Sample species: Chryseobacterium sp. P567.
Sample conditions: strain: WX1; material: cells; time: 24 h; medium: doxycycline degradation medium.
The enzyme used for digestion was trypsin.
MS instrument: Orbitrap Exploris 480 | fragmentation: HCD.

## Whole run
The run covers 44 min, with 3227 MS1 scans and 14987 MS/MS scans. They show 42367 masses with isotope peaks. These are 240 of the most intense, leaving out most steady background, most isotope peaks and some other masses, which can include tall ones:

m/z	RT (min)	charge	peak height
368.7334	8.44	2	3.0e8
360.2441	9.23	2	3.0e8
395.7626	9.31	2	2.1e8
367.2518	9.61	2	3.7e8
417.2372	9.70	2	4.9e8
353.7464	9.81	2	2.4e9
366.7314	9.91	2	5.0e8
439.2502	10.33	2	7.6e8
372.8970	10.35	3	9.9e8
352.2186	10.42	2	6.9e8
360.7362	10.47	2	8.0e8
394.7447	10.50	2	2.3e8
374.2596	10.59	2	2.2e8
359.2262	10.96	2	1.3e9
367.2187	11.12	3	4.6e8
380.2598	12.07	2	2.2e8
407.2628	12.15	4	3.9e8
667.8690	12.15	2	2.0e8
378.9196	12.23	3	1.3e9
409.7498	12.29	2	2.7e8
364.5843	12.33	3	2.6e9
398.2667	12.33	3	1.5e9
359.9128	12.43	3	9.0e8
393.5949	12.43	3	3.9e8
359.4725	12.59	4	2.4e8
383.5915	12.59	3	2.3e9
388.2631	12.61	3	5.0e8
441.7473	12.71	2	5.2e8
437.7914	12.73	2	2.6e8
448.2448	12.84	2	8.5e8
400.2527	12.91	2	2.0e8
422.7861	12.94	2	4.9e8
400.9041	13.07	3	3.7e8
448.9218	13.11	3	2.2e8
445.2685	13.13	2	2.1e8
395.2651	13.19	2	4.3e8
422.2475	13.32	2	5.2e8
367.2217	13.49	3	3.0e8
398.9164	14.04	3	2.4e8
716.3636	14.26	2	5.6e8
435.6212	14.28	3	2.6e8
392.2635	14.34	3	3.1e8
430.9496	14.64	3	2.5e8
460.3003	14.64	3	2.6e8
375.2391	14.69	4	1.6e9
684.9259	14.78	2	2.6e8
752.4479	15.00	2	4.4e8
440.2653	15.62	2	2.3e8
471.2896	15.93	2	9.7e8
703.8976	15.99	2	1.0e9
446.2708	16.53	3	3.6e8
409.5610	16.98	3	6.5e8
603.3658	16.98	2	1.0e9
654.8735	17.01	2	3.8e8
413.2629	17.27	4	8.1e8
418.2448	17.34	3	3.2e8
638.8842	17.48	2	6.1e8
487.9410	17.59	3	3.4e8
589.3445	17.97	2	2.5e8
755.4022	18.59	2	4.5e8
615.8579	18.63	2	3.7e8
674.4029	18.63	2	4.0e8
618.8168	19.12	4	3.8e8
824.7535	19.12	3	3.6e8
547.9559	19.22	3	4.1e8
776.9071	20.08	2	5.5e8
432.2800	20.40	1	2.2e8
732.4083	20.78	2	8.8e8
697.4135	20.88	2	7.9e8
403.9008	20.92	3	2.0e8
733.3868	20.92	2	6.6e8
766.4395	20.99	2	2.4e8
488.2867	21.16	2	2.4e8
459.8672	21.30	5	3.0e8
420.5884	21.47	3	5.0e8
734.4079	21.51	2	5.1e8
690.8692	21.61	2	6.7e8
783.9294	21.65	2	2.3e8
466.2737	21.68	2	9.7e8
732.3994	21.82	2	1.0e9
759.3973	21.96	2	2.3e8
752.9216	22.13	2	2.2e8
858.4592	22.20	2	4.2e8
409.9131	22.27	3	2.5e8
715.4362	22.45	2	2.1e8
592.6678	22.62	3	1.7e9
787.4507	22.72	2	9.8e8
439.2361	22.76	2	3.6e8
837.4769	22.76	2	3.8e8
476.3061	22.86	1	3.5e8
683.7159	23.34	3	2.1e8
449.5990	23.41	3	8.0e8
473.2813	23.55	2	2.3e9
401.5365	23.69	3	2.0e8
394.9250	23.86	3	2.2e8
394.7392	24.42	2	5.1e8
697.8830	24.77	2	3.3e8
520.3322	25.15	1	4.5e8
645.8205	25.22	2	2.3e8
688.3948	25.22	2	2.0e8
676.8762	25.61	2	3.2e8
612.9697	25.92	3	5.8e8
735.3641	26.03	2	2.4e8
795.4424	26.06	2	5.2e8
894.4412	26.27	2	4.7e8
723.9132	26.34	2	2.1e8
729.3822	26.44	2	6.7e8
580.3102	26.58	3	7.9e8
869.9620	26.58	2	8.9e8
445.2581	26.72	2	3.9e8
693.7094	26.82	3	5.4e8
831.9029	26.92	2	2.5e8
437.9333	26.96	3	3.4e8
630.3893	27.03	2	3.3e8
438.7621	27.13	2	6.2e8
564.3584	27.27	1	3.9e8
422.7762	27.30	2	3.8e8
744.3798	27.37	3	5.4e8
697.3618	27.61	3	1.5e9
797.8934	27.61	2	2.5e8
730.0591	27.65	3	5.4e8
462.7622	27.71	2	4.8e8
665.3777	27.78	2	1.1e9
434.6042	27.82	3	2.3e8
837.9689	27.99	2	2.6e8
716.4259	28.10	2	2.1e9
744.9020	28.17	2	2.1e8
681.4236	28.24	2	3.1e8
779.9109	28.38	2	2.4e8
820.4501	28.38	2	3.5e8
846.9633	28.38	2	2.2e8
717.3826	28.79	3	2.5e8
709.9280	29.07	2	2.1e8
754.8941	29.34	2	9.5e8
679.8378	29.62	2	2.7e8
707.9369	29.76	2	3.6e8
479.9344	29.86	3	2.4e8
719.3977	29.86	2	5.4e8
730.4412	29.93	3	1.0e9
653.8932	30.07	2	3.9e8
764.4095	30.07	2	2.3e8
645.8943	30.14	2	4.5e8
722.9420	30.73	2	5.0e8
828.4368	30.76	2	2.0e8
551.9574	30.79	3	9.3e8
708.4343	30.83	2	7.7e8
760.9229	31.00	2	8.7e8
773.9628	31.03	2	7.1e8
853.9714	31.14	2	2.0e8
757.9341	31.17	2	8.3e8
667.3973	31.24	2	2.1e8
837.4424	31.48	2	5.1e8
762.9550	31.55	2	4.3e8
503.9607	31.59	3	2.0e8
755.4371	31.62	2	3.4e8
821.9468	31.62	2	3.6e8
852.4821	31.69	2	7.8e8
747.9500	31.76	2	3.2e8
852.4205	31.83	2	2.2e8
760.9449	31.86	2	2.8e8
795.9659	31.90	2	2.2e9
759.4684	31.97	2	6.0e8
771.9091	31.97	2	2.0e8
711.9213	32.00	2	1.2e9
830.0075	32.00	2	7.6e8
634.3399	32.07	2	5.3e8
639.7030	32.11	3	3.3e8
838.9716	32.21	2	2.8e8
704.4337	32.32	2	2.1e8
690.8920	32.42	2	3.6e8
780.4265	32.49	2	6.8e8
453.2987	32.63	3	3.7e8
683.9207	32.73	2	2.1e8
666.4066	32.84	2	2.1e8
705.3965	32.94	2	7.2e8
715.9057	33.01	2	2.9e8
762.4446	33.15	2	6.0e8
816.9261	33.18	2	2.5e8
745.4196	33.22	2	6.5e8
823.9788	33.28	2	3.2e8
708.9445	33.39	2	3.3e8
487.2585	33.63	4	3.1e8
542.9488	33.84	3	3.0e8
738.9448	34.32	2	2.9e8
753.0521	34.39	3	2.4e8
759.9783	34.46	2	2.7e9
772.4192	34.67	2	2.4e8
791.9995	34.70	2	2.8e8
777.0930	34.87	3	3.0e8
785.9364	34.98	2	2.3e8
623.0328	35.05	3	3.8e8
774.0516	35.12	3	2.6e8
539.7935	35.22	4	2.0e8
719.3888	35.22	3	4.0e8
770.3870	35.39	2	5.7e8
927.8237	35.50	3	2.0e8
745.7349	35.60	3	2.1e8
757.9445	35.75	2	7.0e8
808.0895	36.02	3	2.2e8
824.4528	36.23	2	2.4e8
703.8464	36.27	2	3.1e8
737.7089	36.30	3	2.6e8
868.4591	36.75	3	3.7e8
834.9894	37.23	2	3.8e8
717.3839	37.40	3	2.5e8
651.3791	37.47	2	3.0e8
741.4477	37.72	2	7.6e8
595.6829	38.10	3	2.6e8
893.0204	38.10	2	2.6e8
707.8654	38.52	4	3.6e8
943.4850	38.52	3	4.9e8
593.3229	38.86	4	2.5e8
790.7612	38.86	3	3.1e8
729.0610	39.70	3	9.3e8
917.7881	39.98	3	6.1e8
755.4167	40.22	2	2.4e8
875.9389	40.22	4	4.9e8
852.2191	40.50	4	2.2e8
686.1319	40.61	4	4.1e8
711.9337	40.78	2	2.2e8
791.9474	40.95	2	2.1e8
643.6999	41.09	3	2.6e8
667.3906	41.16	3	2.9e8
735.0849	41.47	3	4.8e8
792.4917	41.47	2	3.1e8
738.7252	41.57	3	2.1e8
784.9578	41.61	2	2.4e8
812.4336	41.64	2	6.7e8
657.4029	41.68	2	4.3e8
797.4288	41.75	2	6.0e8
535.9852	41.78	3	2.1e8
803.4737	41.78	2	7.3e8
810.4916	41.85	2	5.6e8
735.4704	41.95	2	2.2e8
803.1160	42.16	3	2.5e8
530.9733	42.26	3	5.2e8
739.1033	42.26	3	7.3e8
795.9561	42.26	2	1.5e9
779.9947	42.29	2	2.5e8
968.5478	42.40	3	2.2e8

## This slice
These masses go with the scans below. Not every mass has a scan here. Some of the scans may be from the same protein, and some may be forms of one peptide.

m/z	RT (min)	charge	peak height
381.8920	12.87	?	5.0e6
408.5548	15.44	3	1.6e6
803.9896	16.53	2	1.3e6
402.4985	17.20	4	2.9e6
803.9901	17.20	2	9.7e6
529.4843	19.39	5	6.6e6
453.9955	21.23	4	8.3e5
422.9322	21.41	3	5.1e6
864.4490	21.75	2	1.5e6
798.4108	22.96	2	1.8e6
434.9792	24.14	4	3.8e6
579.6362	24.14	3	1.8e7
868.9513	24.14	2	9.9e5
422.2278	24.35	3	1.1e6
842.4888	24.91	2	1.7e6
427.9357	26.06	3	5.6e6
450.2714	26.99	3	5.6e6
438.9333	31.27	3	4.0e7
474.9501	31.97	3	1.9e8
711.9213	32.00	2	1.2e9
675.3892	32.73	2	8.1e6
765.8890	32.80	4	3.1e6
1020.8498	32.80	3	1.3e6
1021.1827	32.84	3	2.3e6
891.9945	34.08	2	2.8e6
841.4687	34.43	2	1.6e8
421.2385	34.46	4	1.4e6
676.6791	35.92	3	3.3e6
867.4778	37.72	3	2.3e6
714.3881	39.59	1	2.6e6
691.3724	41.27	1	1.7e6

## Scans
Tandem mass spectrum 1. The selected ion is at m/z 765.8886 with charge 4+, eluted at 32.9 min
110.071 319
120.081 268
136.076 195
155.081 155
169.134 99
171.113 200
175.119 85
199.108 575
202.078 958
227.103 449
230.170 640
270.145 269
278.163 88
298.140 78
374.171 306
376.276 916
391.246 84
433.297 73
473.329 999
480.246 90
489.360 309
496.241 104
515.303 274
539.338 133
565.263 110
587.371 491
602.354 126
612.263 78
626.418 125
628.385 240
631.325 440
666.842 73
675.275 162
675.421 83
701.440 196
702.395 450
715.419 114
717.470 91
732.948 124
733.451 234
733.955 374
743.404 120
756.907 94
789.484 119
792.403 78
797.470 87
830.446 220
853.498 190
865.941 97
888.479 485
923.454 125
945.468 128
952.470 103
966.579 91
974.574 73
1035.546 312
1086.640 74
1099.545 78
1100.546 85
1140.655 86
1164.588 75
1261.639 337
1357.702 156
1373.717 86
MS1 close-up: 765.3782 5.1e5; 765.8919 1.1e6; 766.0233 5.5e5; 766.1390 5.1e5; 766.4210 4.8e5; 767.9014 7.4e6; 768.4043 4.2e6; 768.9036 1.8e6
Proposed sequence: [TMT6plex]-GEVLSDN[Deamidated]ATVNFGEDHELNYHLK[TMT6plex] - 0.90; [TMT6plex]-GEVLSDNATVN[Deamidated]FGEDHELNYHLK[TMT6plex] - 0.10
Identified fragments, assuming the first:
  110.07 imm H
  120.08 imm F
  136.08 imm Y
  230.17 whole tag
  376.28 y1
  489.36 y2
  515.30 b3
  626.42 y3
  628.39 b4
  715.42 b5
  789.48 y4
  792.40 y11(2+)
  830.45 b6
  865.94 y12(2+)
  945.47 b7
  1099.55 b9-H2O
  1100.55 b9-H2O+i

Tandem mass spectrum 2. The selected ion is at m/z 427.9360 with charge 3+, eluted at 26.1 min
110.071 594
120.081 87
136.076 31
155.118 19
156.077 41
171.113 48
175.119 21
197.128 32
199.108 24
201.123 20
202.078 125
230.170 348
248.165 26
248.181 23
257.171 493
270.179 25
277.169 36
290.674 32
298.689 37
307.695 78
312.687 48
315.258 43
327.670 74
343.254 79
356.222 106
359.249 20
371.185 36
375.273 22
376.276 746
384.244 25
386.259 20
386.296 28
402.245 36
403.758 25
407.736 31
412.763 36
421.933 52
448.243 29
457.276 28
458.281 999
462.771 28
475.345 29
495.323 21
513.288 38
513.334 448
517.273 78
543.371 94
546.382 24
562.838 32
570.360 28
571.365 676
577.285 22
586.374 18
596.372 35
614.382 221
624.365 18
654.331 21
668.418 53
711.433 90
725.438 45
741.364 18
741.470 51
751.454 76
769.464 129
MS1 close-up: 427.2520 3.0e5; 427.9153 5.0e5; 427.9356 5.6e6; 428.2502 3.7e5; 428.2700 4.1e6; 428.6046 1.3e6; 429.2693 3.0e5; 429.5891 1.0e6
Proposed sequence: [TMT6plex]-IDLPTHK[TMT6plex] - 0.99
Identified fragments:
  110.07 imm H
  171.11 int PT-CO
  199.11 int PT
  230.17 whole tag
  257.17 y2(2+)
  298.69 y3-H2O(2+)
  307.70 y3(2+)
  315.26 a1
  343.25 b1
  356.22 y4(2+)
  359.25 y1-NH3
  376.28 y1
  403.76 y5-H2O(2+)
  412.76 y5(2+)
  421.93 prec-H2O(3+)
  458.28 b2
  495.32 y2-H2O
  513.33 y2
  543.37 a3
  571.37 b3
  596.37 y3-H2O
  614.38 y3
  668.42 b4
  711.43 y4
  741.47 a5
  751.45 b5-H2O
  769.46 b5

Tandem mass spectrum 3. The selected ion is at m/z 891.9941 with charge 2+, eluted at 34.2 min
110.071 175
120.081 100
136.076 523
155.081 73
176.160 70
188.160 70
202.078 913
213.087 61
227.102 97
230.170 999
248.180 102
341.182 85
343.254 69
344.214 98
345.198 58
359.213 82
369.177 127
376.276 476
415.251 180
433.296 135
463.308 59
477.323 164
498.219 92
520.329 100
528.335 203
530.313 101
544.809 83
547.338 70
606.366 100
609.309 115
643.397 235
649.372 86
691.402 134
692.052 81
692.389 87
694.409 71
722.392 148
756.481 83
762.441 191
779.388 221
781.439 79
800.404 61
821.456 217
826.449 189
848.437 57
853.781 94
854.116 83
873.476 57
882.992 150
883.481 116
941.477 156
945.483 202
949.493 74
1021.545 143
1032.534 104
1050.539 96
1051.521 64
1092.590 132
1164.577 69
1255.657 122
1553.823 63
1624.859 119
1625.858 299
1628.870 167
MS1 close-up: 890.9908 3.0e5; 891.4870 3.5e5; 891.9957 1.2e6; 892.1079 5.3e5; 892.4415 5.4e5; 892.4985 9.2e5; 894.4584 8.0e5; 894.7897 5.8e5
Proposed sequence: [TMT6plex]-NALYAMQLESGK[TMT6plex] - 0.99
Identified fragments:
  136.08 imm Y
  230.17 whole tag
  344.21 b1
  376.28 y1
  415.25 b2
  433.30 y2
  520.33 y3
  528.34 b3
  649.37 y4
  691.40 b4
  762.44 b5
  882.99 prec-H2O(2+)
  883.48 prec-NH3(2+)
  1021.55 b7
  1092.59 y8
  1255.66 y9

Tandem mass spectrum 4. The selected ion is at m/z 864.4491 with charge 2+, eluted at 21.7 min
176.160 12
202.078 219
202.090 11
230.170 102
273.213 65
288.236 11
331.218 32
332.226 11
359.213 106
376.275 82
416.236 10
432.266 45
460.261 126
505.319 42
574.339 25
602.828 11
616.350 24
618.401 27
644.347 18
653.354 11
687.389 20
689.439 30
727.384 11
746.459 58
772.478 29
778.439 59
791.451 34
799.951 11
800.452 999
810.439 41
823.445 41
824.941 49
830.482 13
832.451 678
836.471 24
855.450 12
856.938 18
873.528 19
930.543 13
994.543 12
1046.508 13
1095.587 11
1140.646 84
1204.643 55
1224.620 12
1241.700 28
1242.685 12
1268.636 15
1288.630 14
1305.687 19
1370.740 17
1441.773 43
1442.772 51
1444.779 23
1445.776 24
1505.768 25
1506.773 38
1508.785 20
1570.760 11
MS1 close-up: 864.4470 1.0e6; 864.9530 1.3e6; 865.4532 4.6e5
Proposed sequence: [TMT6plex]-ETPSM[Oxidation]TM[Oxidation]ALEK[TMT6plex] - 0.99
Identified fragments:
  230.17 whole tag
  331.22 a1
  359.21 b1
  376.28 y1
  432.27 a2
  460.26 b2
  505.32 y2
  616.35 a4
  618.40 y3
  644.35 b4
  689.44 y4
  727.38 b5-CH4SO
  772.48 y5-CH4SO
  832.45 prec-CH4SO(2+)
  836.47 y5
  855.45 prec-H2O(2+)
  873.53 y6-CH4SO
  1046.51 b8-CH4SO
  1204.64 y9-CH4SO
  1268.64 y9
  1288.63 b10-CH4SO
  1305.69 y10-CH4SO

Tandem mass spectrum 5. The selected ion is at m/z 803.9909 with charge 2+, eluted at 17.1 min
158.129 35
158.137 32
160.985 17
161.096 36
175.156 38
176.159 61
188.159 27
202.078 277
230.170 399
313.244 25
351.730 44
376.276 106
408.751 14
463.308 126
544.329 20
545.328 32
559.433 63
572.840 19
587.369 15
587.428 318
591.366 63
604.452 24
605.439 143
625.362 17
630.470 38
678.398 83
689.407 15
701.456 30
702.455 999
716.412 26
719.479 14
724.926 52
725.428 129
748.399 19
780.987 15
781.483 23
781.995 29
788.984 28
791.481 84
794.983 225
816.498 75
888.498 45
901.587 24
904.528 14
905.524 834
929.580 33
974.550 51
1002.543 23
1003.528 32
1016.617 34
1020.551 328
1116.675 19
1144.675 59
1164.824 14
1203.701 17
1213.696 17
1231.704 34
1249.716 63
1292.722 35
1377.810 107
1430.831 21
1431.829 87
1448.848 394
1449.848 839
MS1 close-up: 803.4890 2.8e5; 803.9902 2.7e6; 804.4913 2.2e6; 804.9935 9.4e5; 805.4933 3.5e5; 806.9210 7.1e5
Proposed sequence: [TMT6plex]-K[TMT6plex]N[Deamidated]NLSQSK[TMT6plex] - 0.99
Identified fragments:
  230.17 whole tag
  376.28 y1
  463.31 y2
  559.43 a1
  572.84 b6(2+)
  587.43 b1
  591.37 y3
  678.40 y4
  702.46 b2
  791.48 y5
  794.98 prec-H2O(2+)
  816.50 b3
  888.50 y6-NH3
  901.59 a4
  905.52 y6
  929.58 b4
  1002.54 y7-H2O
  1003.53 y7-NH3
  1016.62 b5
  1020.55 y7
  1116.68 a6
  1144.68 b6
  1213.70 b7-H2O
  1231.70 b7

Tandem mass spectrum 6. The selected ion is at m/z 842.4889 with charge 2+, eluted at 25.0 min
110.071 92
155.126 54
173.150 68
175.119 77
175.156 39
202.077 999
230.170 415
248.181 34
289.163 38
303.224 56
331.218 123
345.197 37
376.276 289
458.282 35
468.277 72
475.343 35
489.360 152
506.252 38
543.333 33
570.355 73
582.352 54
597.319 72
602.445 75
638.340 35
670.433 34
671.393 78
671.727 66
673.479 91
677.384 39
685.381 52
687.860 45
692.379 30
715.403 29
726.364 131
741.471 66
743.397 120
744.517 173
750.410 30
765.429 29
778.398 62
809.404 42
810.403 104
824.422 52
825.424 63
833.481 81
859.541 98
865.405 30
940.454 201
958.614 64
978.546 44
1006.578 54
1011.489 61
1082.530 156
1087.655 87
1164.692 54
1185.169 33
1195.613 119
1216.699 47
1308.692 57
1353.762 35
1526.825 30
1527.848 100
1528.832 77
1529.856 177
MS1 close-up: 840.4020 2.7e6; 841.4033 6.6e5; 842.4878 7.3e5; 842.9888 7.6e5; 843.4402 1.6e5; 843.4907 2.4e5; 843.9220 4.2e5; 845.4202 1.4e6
Proposed sequence: [TMT6plex]-THEEVDAAIIK[TMT6plex] - 0.99
Identified fragments:
  110.07 imm H
  230.17 whole tag
  303.22 a1
  331.22 b1
  376.28 y1
  468.28 b2
  489.36 y2
  506.25 b7(2+)
  597.32 b3
  602.45 y3
  673.48 y4
  677.38 y10(2+)
  726.36 b4
  744.52 y5
  825.42 b5
  833.48 prec-H2O(2+)
  859.54 y6
  940.45 b6
  958.61 y7
  1011.49 b7
  1082.53 b8
  1087.66 y8
  1195.61 b9
  1216.70 y9
  1308.69 b10
  1353.76 y10

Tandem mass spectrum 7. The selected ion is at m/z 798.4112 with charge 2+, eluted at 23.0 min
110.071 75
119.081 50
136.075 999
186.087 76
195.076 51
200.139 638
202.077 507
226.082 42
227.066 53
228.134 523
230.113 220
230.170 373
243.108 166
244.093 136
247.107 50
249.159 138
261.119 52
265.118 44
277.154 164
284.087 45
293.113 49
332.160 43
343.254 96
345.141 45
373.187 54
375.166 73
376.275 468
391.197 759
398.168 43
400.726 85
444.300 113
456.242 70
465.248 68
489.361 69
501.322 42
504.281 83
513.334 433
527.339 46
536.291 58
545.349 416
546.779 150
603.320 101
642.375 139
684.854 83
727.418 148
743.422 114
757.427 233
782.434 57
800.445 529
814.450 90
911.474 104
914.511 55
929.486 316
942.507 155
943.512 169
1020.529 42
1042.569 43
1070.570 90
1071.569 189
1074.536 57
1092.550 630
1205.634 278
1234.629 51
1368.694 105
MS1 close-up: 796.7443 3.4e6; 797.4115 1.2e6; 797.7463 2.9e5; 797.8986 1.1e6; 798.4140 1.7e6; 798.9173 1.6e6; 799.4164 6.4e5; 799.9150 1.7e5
Proposed sequence: NLYLYEGTEHK[TMT6plex] - 0.90
Identified fragments:
  110.07 imm H
  136.08 imm Y
  200.14 a2
  228.13 b2
  230.17 whole tag
  249.16 int LY-CO
  265.12 int YE-CO
  277.15 int LY
  293.11 int YE
  373.19 b3-H2O
  376.28 y1
  391.20 b3
  400.73 y5(2+)
  456.24 y6-H2O(2+)
  465.25 y6(2+)
  504.28 b4
  513.33 y2
  546.78 y7(2+)
  603.32 y8(2+)
  642.38 y3
  684.85 y9(2+)
  743.42 y4
  782.43 y5-H2O
  800.45 y5
  911.47 y6-H2O
  929.49 y6
  1074.54 y7-H2O
  1092.55 y7
  1205.63 y8
  1368.69 y9

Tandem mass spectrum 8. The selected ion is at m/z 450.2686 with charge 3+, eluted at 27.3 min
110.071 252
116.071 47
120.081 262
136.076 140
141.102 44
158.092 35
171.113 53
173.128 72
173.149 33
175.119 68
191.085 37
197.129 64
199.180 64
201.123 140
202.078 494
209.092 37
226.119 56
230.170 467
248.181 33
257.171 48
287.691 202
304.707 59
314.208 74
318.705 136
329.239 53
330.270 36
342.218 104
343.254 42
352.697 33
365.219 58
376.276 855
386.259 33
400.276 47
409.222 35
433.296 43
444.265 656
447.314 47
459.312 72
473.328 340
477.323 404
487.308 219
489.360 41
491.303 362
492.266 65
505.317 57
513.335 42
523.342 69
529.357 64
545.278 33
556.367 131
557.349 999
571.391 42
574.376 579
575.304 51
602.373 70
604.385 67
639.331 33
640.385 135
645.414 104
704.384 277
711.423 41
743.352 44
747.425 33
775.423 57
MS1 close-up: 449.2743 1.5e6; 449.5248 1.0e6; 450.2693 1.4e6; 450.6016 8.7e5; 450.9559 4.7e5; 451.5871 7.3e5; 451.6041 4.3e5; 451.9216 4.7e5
Proposed sequence: [TMT6plex]-VDLM[Oxidation]APTK[TMT6plex] - 0.99
Identified fragments:
  230.17 whole tag
  287.69 y3(2+)
  314.21 y4-H2O(2+)
  329.24 b1
  376.28 y1
  444.27 b2
  459.31 y2-H2O
  477.32 y2
  529.36 a3
  556.37 y3-H2O
  557.35 b3
  574.38 y3
  640.39 b4-CH4SO
  645.41 y4
  704.38 b4
  711.42 b5-CH4SO
  747.43 a5
  775.42 b5

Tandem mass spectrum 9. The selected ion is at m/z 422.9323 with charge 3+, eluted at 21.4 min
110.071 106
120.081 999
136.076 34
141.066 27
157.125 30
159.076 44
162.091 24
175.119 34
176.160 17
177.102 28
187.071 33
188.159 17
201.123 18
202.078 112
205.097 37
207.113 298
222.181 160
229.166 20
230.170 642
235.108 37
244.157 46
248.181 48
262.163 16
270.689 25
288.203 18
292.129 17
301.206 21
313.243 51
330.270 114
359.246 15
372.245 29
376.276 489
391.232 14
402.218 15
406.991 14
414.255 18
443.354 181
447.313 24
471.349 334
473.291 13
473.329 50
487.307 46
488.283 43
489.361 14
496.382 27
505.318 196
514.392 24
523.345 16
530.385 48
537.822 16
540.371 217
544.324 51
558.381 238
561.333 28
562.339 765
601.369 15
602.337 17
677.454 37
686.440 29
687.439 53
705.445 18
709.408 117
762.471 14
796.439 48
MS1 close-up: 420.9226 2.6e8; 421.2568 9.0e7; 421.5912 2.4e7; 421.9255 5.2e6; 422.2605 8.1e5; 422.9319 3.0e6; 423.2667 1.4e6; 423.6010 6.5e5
Proposed sequence: K[TMT6plex]ISFGEK[TMT6plex] - 0.70; [TMT6plex]-KISFGEK[TMT6plex] - 0.15
Identified fragments, assuming the first:
  120.08 imm F
  159.08 int GE-CO
  177.10 int FG-CO
  187.07 int GE
  201.12 int IS
  205.10 int FG
  207.11 int SF-CO
  230.17 whole tag
  235.11 int SF
  244.16 y2-H2O(2+)
  270.69 b3-H2O(2+)
  292.13 int SFG
  330.27 a1
  359.25 y1-NH3
  376.28 y1
  443.35 a2
  471.35 b2
  487.31 y2-H2O
  505.32 y2
  530.39 a3
  540.37 b3-H2O
  544.32 y3-H2O
  558.38 b3
  562.34 y3
  677.45 a4
  687.44 b4-H2O
  705.45 b4
  709.41 y4
  762.47 b5
  796.44 y5

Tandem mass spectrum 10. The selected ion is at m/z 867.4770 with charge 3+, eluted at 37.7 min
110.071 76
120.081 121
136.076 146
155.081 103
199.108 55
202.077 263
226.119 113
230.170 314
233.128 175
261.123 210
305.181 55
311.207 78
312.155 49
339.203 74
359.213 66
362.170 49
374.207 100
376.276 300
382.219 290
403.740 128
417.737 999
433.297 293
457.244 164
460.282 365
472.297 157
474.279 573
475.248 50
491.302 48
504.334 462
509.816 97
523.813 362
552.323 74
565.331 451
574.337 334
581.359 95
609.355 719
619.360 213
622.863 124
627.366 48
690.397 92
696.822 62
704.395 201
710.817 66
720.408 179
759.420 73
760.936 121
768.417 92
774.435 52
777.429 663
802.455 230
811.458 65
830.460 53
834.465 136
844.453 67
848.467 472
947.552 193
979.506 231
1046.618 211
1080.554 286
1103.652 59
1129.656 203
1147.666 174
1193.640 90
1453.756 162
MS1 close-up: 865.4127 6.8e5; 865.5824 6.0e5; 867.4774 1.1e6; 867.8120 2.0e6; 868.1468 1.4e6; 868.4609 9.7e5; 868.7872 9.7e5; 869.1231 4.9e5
Proposed sequence: [TMT6plex]-EIHPGAIVTPYLTMAGTDAGK[TMT6plex] - 0.99
Identified fragments:
  110.07 imm H
  136.08 imm Y
  155.08 int PG
  199.11 int TP
  226.12 int PGA
  230.17 whole tag
  233.13 int PY-CO
  261.12 int PY
  305.18 b3(2+)
  339.20 int PGAI
  359.21 b1
  362.17 int TPY
  374.21 int PYL
  376.28 y1
  382.22 b5(2+)
  417.74 b6(2+)
  433.30 y2
  472.30 b2
  474.28 b7(2+)
  504.33 y3
  523.81 b8(2+)
  565.33 b9-H2O(2+)
  574.34 b9(2+)
  581.36 a3
  609.36 b3
  619.36 y4
  622.86 b10(2+)
  704.40 b11(2+)
  720.41 y5
  759.42 y6-H2O
  760.94 b12(2+)
  777.43 y6
  802.46 b13-H2O(2+)
  811.46 b13(2+)
  830.46 y7-H2O
  834.47 b6
  848.47 y7
  947.55 b7
  979.51 y8
  1046.62 b8
  1080.55 y9
  1129.66 b9-H2O
  1147.67 b9
  1193.64 y10
  1453.76 y12

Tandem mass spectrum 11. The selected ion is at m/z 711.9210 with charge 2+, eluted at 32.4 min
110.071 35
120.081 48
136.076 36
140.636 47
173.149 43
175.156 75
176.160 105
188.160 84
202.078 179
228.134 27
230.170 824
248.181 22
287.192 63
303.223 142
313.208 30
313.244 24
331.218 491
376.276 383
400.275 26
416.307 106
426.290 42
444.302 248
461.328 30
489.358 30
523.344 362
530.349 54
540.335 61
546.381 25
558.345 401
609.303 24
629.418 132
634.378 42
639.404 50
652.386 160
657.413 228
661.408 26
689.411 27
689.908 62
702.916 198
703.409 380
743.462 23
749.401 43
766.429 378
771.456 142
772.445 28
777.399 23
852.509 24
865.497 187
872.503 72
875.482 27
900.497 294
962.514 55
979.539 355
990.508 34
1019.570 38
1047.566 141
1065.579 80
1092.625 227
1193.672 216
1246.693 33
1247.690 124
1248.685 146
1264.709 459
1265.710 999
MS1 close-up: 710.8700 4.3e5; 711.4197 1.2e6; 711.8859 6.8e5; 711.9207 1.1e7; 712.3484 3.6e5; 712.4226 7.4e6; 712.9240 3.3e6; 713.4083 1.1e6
Proposed sequence: [TMT6plex]-TINVNEFK[TMT6plex] - 0.98
Identified fragments:
  120.08 imm F
  228.13 int IN
  230.17 whole tag
  303.22 a1
  331.22 b1
  376.28 y1
  416.31 a2
  426.29 b2-H2O
  444.30 b2
  523.34 y2
  530.35 a3
  540.34 b3-H2O
  558.35 b3
  629.42 a4
  634.38 y3-H2O
  639.40 b4-H2O
  652.39 y3
  657.41 b4
  702.92 prec-H2O(2+)
  703.41 prec-NH3(2+)
  743.46 a5
  749.40 y4-NH3
  766.43 y4
  771.46 b5
  865.50 y5
  872.50 a6
  900.50 b6
  962.51 y6-NH3
  979.54 y6
  1019.57 a7
  1047.57 b7
  1092.63 y7

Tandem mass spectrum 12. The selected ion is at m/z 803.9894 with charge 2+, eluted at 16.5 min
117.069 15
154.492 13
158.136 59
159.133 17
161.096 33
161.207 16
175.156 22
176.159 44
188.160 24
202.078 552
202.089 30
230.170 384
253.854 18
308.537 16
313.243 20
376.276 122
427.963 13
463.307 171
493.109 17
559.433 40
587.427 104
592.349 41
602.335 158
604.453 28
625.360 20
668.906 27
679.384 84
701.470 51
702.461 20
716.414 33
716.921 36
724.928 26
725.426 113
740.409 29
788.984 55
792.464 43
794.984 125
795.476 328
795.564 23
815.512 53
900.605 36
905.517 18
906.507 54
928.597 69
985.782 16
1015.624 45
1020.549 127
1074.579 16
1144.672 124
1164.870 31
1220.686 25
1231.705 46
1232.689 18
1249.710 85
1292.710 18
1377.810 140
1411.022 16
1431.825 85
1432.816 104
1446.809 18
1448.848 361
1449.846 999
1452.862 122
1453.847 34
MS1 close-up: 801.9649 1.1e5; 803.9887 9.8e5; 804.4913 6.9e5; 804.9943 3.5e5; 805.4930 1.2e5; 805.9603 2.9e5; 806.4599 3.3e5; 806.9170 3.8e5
The same precursor as scan 5. A modification may sit on another residue here, which would move the fragments between the two sites. The peaks in common include that scan's b1, b6, b7, y1, y2 and y7.
Proposed sequence: [TMT6plex]-K[TMT6plex]NNLSQ[Deamidated]SK[TMT6plex] - 0.99
Identified fragments:
  230.17 whole tag
  376.28 y1
  463.31 y2
  559.43 a1
  587.43 b1
  592.35 y3
  679.38 y4
  701.47 b2
  792.46 y5
  794.98 prec-H2O(2+)
  795.48 prec-NH3(2+)
  815.51 b3
  900.61 a4
  906.51 y6
  928.60 b4
  1015.62 b5
  1020.55 y7
  1144.67 b6
  1231.71 b7

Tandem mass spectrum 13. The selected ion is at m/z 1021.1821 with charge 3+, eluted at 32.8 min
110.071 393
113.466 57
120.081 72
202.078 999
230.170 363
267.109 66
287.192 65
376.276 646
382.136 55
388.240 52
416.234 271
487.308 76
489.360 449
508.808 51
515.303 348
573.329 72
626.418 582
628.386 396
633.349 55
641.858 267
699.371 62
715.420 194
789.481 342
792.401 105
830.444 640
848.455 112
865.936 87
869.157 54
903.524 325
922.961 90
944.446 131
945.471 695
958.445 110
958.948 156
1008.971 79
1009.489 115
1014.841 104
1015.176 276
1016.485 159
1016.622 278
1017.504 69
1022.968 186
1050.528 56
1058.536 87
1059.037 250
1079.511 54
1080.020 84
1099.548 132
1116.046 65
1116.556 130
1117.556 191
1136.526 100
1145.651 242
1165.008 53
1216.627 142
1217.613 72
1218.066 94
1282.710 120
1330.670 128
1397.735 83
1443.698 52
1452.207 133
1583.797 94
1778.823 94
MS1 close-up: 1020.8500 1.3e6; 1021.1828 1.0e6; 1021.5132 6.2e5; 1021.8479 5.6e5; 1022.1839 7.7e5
Proposed sequence: [TMT6plex]-GEVLSDN[Deamidated]ATVNFGEDHELNYHLK[TMT6plex] with an M+1 precursor - 0.90
Identified fragments:
  110.07 imm H
  120.08 imm F
  230.17 whole tag
  267.11 int HE
  287.19 b1
  376.28 y1
  382.14 int EDH
  388.24 a2
  416.23 b2
  487.31 a3
  489.36 y2
  508.81 y6(2+)
  515.30 b3
  573.33 y7(2+)
  626.42 y3
  628.39 b4
  633.35 y8-NH3(2+)
  641.86 y8(2+)
  699.37 y9(2+)
  715.42 b5
  789.48 y4
  792.40 y11(2+)
  830.44 b6
  865.94 y12(2+)
  903.52 y5
  922.96 y13(2+)
  945.47 b7
  958.45 b16(2+)
  958.95 b16(2+)+i
  1014.84 prec-H2O(3+)
  1015.18 prec-NH3(3+)
  1022.97 b17(2+)
  1058.54 y16(2+)
  1059.04 y16(2+)+i
  1079.51 b18(2+)
  1080.02 b18(2+)+i
  1099.55 b9-H2O
  1116.05 y17(2+)
  1116.56 y17(2+)+i
  1117.56 b9
  1136.53 b19(2+)
  1145.65 y7
  1216.63 b10
  1218.07 b20(2+)
  1282.71 y8
  1330.67 b11
  1397.74 y9
  1583.80 y11
  1778.82 b15

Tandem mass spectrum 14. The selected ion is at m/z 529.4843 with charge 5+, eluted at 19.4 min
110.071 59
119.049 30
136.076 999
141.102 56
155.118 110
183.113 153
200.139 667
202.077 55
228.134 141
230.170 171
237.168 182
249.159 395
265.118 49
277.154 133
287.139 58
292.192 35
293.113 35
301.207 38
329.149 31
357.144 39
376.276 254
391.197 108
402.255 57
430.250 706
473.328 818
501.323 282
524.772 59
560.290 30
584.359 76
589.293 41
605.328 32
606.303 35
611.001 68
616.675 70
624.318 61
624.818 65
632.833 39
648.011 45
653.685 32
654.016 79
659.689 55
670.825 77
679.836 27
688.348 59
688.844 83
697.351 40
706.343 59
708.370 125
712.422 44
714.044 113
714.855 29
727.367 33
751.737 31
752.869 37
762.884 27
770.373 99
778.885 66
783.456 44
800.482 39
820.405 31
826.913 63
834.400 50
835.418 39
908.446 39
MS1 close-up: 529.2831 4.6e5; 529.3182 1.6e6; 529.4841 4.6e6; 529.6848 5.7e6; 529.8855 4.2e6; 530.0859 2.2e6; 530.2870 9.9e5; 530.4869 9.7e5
Relative to scan 7, the neutral mass is about 1047.58 Da heavier. Shared peaks include that scan's b2, b3 and y1.
Proposed sequence: NLYLYEGTEHK[TMT6plex]HEAQQPK[TMT6plex] - 0.99
Identified fragments:
  110.07 imm H
  136.08 imm Y
  200.14 a2
  228.13 b2
  230.17 whole tag
  237.17 y2(2+)
  249.16 int LY-CO
  265.12 int YE-CO
  277.15 int LY
  293.11 int YE
  376.28 y1
  391.20 b3
  473.33 y2
  584.36 y3-NH3
  616.68 y12(3+)
  659.69 y13(3+)
  712.42 y8(2+)
  714.04 y14(3+)
  751.74 y15(3+)
  783.46 y5-NH3
  800.48 y5

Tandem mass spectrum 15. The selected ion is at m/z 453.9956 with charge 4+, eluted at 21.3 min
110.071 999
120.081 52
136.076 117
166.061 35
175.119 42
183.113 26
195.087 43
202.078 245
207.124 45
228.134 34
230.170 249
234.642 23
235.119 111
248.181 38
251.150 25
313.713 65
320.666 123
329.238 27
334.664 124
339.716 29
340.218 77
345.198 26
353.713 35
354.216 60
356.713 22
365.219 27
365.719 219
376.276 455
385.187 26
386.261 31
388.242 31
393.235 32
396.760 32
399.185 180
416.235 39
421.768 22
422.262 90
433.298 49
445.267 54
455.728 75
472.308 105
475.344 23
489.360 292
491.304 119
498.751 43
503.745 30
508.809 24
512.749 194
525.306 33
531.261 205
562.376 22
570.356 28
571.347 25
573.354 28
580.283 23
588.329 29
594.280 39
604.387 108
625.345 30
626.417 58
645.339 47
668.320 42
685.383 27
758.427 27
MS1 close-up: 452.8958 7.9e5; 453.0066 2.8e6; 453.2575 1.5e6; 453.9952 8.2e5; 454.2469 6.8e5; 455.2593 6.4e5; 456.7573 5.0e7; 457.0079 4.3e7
Relative to scan 1, this peptide measures about 1247.57 Da lighter. The peaks in common include scan 1's y1, y2 and y3.
Proposed sequence: [TMT6plex]-GEDHELNYHLK[TMT6plex] - 0.99
Identified fragments:
  110.07 imm H
  136.08 imm Y
  228.13 int LN
  230.17 whole tag
  251.15 int HL
  313.71 y3(2+)
  334.66 b4(2+)
  376.28 y1
  388.24 a2
  399.19 b5(2+)
  416.24 b2
  455.73 b6(2+)
  489.36 y2
  503.75 b7-H2O(2+)
  508.81 y6(2+)
  512.75 b7(2+)
  531.26 b3
  594.28 b8(2+)
  626.42 y3
  668.32 b4

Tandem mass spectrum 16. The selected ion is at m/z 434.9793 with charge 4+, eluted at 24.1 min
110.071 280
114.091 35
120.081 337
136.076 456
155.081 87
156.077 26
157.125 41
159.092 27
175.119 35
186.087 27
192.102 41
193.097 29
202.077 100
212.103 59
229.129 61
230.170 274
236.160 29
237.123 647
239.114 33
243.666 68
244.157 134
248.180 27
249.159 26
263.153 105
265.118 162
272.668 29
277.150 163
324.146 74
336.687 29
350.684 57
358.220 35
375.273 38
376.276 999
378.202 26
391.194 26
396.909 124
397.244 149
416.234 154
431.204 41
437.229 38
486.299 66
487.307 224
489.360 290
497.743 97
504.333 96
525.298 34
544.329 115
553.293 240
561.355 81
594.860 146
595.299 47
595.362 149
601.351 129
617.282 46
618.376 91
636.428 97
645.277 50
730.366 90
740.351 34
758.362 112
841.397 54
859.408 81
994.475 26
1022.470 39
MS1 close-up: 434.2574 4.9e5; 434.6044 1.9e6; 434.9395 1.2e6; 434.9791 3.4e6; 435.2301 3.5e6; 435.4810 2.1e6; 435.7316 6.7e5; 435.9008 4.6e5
Proposed sequence: TYIWHTGYPGGQK[TMT6plex] - 0.99
Identified fragments:
  110.07 imm H
  136.08 imm Y
  155.08 int PG
  159.09 imm W
  186.09 int GQ
  212.10 int PGG
  230.17 whole tag
  237.12 a2
  239.11 int HT
  244.16 y2-NH3(2+)
  265.12 b2
  272.67 y3-NH3(2+)
  324.15 int WH
  358.22 y5(2+)
  376.28 y1
  378.20 b3
  437.23 int IWH
  487.31 y2-NH3
  504.33 y2
  544.33 y3-NH3
  561.36 y3
  601.35 y4-NH3
  617.28 b11(2+)
  618.38 y4
  841.40 b7-H2O
  859.41 b7
  994.48 a8
  1022.47 b8

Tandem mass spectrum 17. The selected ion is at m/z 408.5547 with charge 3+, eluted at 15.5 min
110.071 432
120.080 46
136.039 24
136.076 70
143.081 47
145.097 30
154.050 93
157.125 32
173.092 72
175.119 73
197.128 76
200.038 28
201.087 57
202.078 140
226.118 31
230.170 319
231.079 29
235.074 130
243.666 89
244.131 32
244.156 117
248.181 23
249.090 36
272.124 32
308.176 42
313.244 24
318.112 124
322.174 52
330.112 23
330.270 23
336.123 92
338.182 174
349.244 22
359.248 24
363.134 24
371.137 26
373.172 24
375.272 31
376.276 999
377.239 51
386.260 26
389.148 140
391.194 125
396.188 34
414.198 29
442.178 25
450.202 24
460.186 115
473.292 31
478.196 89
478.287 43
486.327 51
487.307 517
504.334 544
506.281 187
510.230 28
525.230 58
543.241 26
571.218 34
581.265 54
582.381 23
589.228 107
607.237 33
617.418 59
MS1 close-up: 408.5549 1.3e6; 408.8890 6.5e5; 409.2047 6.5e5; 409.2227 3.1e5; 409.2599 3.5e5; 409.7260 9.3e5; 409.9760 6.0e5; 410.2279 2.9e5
Proposed sequence: SM[Oxidation]TAAELQK[TMT6plex] - 0.99
Identified fragments:
  143.08 int AA
  145.10 int TA-CO
  173.09 int TA
  201.09 int AE
  226.12 int TAA-H2O
  230.17 whole tag
  231.08 int M[Oxidation]T-H2O
  235.07 b2
  244.13 int TAA
  244.16 y2-NH3(2+)
  249.09 int M[Oxidation]T
  272.12 b3-CH4SO
  318.11 b3-H2O
  336.12 b3
  359.25 y1-NH3
  373.17 int TAAE
  376.28 y1
  389.15 b4-H2O
  414.20 b5-CH4SO
  450.20 a5
  460.19 b5-H2O
  478.20 b5
  486.33 y2-H2O
  487.31 y2-NH3
  504.33 y2
  543.24 b6-CH4SO
  589.23 b6-H2O
  607.24 b6
  617.42 y3

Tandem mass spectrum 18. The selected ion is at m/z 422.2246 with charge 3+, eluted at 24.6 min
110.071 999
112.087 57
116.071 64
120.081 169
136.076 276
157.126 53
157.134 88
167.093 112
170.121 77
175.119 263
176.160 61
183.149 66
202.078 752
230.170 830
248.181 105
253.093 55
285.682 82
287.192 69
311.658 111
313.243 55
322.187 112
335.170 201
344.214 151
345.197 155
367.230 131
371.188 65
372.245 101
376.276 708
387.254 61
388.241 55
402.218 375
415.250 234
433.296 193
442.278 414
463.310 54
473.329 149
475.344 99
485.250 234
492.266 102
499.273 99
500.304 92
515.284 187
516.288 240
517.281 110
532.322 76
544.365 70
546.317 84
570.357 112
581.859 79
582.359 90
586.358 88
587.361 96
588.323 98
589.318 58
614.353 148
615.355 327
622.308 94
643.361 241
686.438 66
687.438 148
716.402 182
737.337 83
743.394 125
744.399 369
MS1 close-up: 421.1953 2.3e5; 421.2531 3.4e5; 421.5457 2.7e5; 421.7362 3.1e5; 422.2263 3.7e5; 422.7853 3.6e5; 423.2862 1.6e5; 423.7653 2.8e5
Proposed sequence: [TMT6plex]-NAIDHYFR - 0.99
Identified fragments:
  110.07 imm H
  112.09 imm R-NH3
  120.08 imm F
  136.08 imm Y
  175.12 y1
  230.17 whole tag
  311.66 y4(2+)
  322.19 y2
  344.21 b1
  387.25 a2
  415.25 b2
  485.25 y3
  622.31 y4
  643.36 b4
  737.34 y5

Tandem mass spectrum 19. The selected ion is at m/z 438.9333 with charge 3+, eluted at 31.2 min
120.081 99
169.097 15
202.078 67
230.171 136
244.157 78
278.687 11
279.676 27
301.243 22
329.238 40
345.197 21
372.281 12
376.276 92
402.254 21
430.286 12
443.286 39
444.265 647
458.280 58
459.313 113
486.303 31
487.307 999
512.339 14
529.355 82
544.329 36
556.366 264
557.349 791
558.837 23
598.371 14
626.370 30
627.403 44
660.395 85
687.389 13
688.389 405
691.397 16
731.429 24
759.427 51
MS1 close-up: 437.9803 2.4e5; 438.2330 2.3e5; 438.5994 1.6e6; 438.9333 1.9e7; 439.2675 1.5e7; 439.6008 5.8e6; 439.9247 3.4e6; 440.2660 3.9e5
Compared with scan 8, this peptide measures about 34.01 Da lighter. The peaks in common include scan 8's b1, b2, b3 and y1.
Proposed sequence: [TMT6plex]-VDLMAPT[Dehydrated]K[TMT6plex] - 0.90
Identified fragments:
  169.10 int AP
  230.17 whole tag
  278.69 y3(2+)
  301.24 a1
  329.24 b1
  376.28 y1
  444.27 b2
  459.31 y2
  529.36 a3
  556.37 y3
  557.35 b3
  627.40 y4
  660.40 a4
  688.39 b4
  731.43 a5
  759.43 b5

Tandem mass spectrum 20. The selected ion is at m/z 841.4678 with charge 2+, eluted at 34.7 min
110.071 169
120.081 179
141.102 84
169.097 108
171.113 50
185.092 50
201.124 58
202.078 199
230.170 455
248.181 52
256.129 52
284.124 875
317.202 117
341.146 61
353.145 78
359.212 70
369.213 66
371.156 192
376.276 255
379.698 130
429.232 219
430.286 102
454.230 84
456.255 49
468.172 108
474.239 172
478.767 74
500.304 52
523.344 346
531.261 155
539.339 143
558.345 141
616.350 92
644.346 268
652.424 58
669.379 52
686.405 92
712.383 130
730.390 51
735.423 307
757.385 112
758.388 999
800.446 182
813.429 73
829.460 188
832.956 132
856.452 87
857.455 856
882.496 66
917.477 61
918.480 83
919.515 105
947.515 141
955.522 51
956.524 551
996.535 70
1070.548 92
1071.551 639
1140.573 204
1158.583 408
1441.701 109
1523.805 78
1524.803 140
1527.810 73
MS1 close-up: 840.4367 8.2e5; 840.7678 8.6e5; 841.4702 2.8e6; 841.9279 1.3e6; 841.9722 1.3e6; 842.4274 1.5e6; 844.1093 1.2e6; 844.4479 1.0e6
Proposed sequence: [TMT6plex]-SLQQNFPDFK[TMT6plex] - 0.99
Identified fragments:
  120.08 imm F
  230.17 whole tag
  317.20 b1
  376.28 y1
  430.29 b2
  523.34 y2
  558.35 b3
  669.38 b4-NH3
  686.41 b4
  735.42 y4
  800.45 b5
  832.96 prec-NH3(2+)
  882.50 y5
  919.52 a6
  947.52 b6
  996.54 y6

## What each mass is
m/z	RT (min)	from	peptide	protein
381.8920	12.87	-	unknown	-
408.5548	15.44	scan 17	SM[Oxidation]TAAELQK[TMT6plex]	rplM
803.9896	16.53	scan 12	[TMT6plex]-K[TMT6plex]NNLSQ[Deamidated]SK[TMT6plex]	rplU
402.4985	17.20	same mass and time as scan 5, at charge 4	[TMT6plex]-K[TMT6plex]N[Deamidated]NLSQSK[TMT6plex]	rplU
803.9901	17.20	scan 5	[TMT6plex]-K[TMT6plex]N[Deamidated]NLSQSK[TMT6plex]	rplU
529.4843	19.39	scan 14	NLYLYEGTEHK[TMT6plex]HEAQQPK[TMT6plex]	rplM
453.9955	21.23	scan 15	[TMT6plex]-GEDHELNYHLK[TMT6plex]	rplU
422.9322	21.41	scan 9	K[TMT6plex]ISFGEK[TMT6plex] (site uncertain)	Uroporphyrinogen-III synthase (A0A411DUC1)
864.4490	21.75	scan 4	[TMT6plex]-ETPSM[Oxidation]TM[Oxidation]ALEK[TMT6plex]	Uroporphyrinogen-III synthase (A0A411DUC1)
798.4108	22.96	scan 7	NLYLYEGTEHK[TMT6plex]	rplM
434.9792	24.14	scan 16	TYIWHTGYPGGQK[TMT6plex]	rplM
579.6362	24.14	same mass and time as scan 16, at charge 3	TYIWHTGYPGGQK[TMT6plex]	rplM
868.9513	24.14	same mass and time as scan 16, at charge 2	TYIWHTGYPGGQK[TMT6plex]	rplM
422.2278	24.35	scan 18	[TMT6plex]-NAIDHYFR	Uroporphyrinogen-III synthase (A0A411DUC1)
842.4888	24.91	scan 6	[TMT6plex]-THEEVDAAIIK[TMT6plex]	rplU
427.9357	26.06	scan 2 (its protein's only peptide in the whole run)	[TMT6plex]-IDLPTHK[TMT6plex]	dprA (rests on one peptide)
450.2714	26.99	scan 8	[TMT6plex]-VDLM[Oxidation]APTK[TMT6plex]	Uroporphyrinogen-III synthase (A0A411DUC1)
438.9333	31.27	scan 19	[TMT6plex]-VDLMAPT[Dehydrated]K[TMT6plex]	Uroporphyrinogen-III synthase (A0A411DUC1)
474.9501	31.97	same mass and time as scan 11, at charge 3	[TMT6plex]-TINVNEFK[TMT6plex]	rplM
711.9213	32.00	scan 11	[TMT6plex]-TINVNEFK[TMT6plex]	rplM
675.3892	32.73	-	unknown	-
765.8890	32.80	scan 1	[TMT6plex]-GEVLSDN[Deamidated]ATVNFGEDHELNYHLK[TMT6plex] (site uncertain)	rplU
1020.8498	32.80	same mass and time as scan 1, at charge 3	[TMT6plex]-GEVLSDN[Deamidated]ATVNFGEDHELNYHLK[TMT6plex] (site uncertain)	rplU
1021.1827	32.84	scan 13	[TMT6plex]-GEVLSDN[Deamidated]ATVNFGEDHELNYHLK[TMT6plex] with an M+1 precursor	rplU
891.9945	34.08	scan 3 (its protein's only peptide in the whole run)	[TMT6plex]-NALYAMQLESGK[TMT6plex]	Gliding motility protein GldL (A0A0N0ZU45) (rests on one peptide)
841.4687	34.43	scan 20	[TMT6plex]-SLQQNFPDFK[TMT6plex]	Uroporphyrinogen-III synthase (A0A411DUC1)
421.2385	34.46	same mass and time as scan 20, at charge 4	[TMT6plex]-SLQQNFPDFK[TMT6plex]	Uroporphyrinogen-III synthase (A0A411DUC1)
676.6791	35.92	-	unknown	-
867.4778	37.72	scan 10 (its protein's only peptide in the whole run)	[TMT6plex]-EIHPGAIVTPYLTMAGTDAGK[TMT6plex]	M20/M25/M40 family metallo-hydrolase (A0A411DQ07) (rests on one peptide)
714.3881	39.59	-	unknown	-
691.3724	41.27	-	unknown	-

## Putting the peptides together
- Scans 1, 5, 6, 12, 13 and 15: 4 peptides of Large ribosomal subunit protein bL21 (rplU, A0A411DPG2, Chryseobacterium indologenes). These scans cover residues 119-149 and 172-182 of its 192 residues.
- Scans 4, 8, 9, 18, 19 and 20: 5 peptides of Uroporphyrinogen-III synthase (EU348_17745, A0A411DUC1, Chryseobacterium indologenes). These scans cover residues 65-72, 108-114, 188-197 and 221-239 of its 246 residues.
- Scans 7, 11, 14, 16 and 17: 5 peptides of Large ribosomal subunit protein uL13 (rplM, A0A1N7QVY3, Chryseobacterium gambrini). These scans cover residues 78-99 and 126-151 of its 151 residues.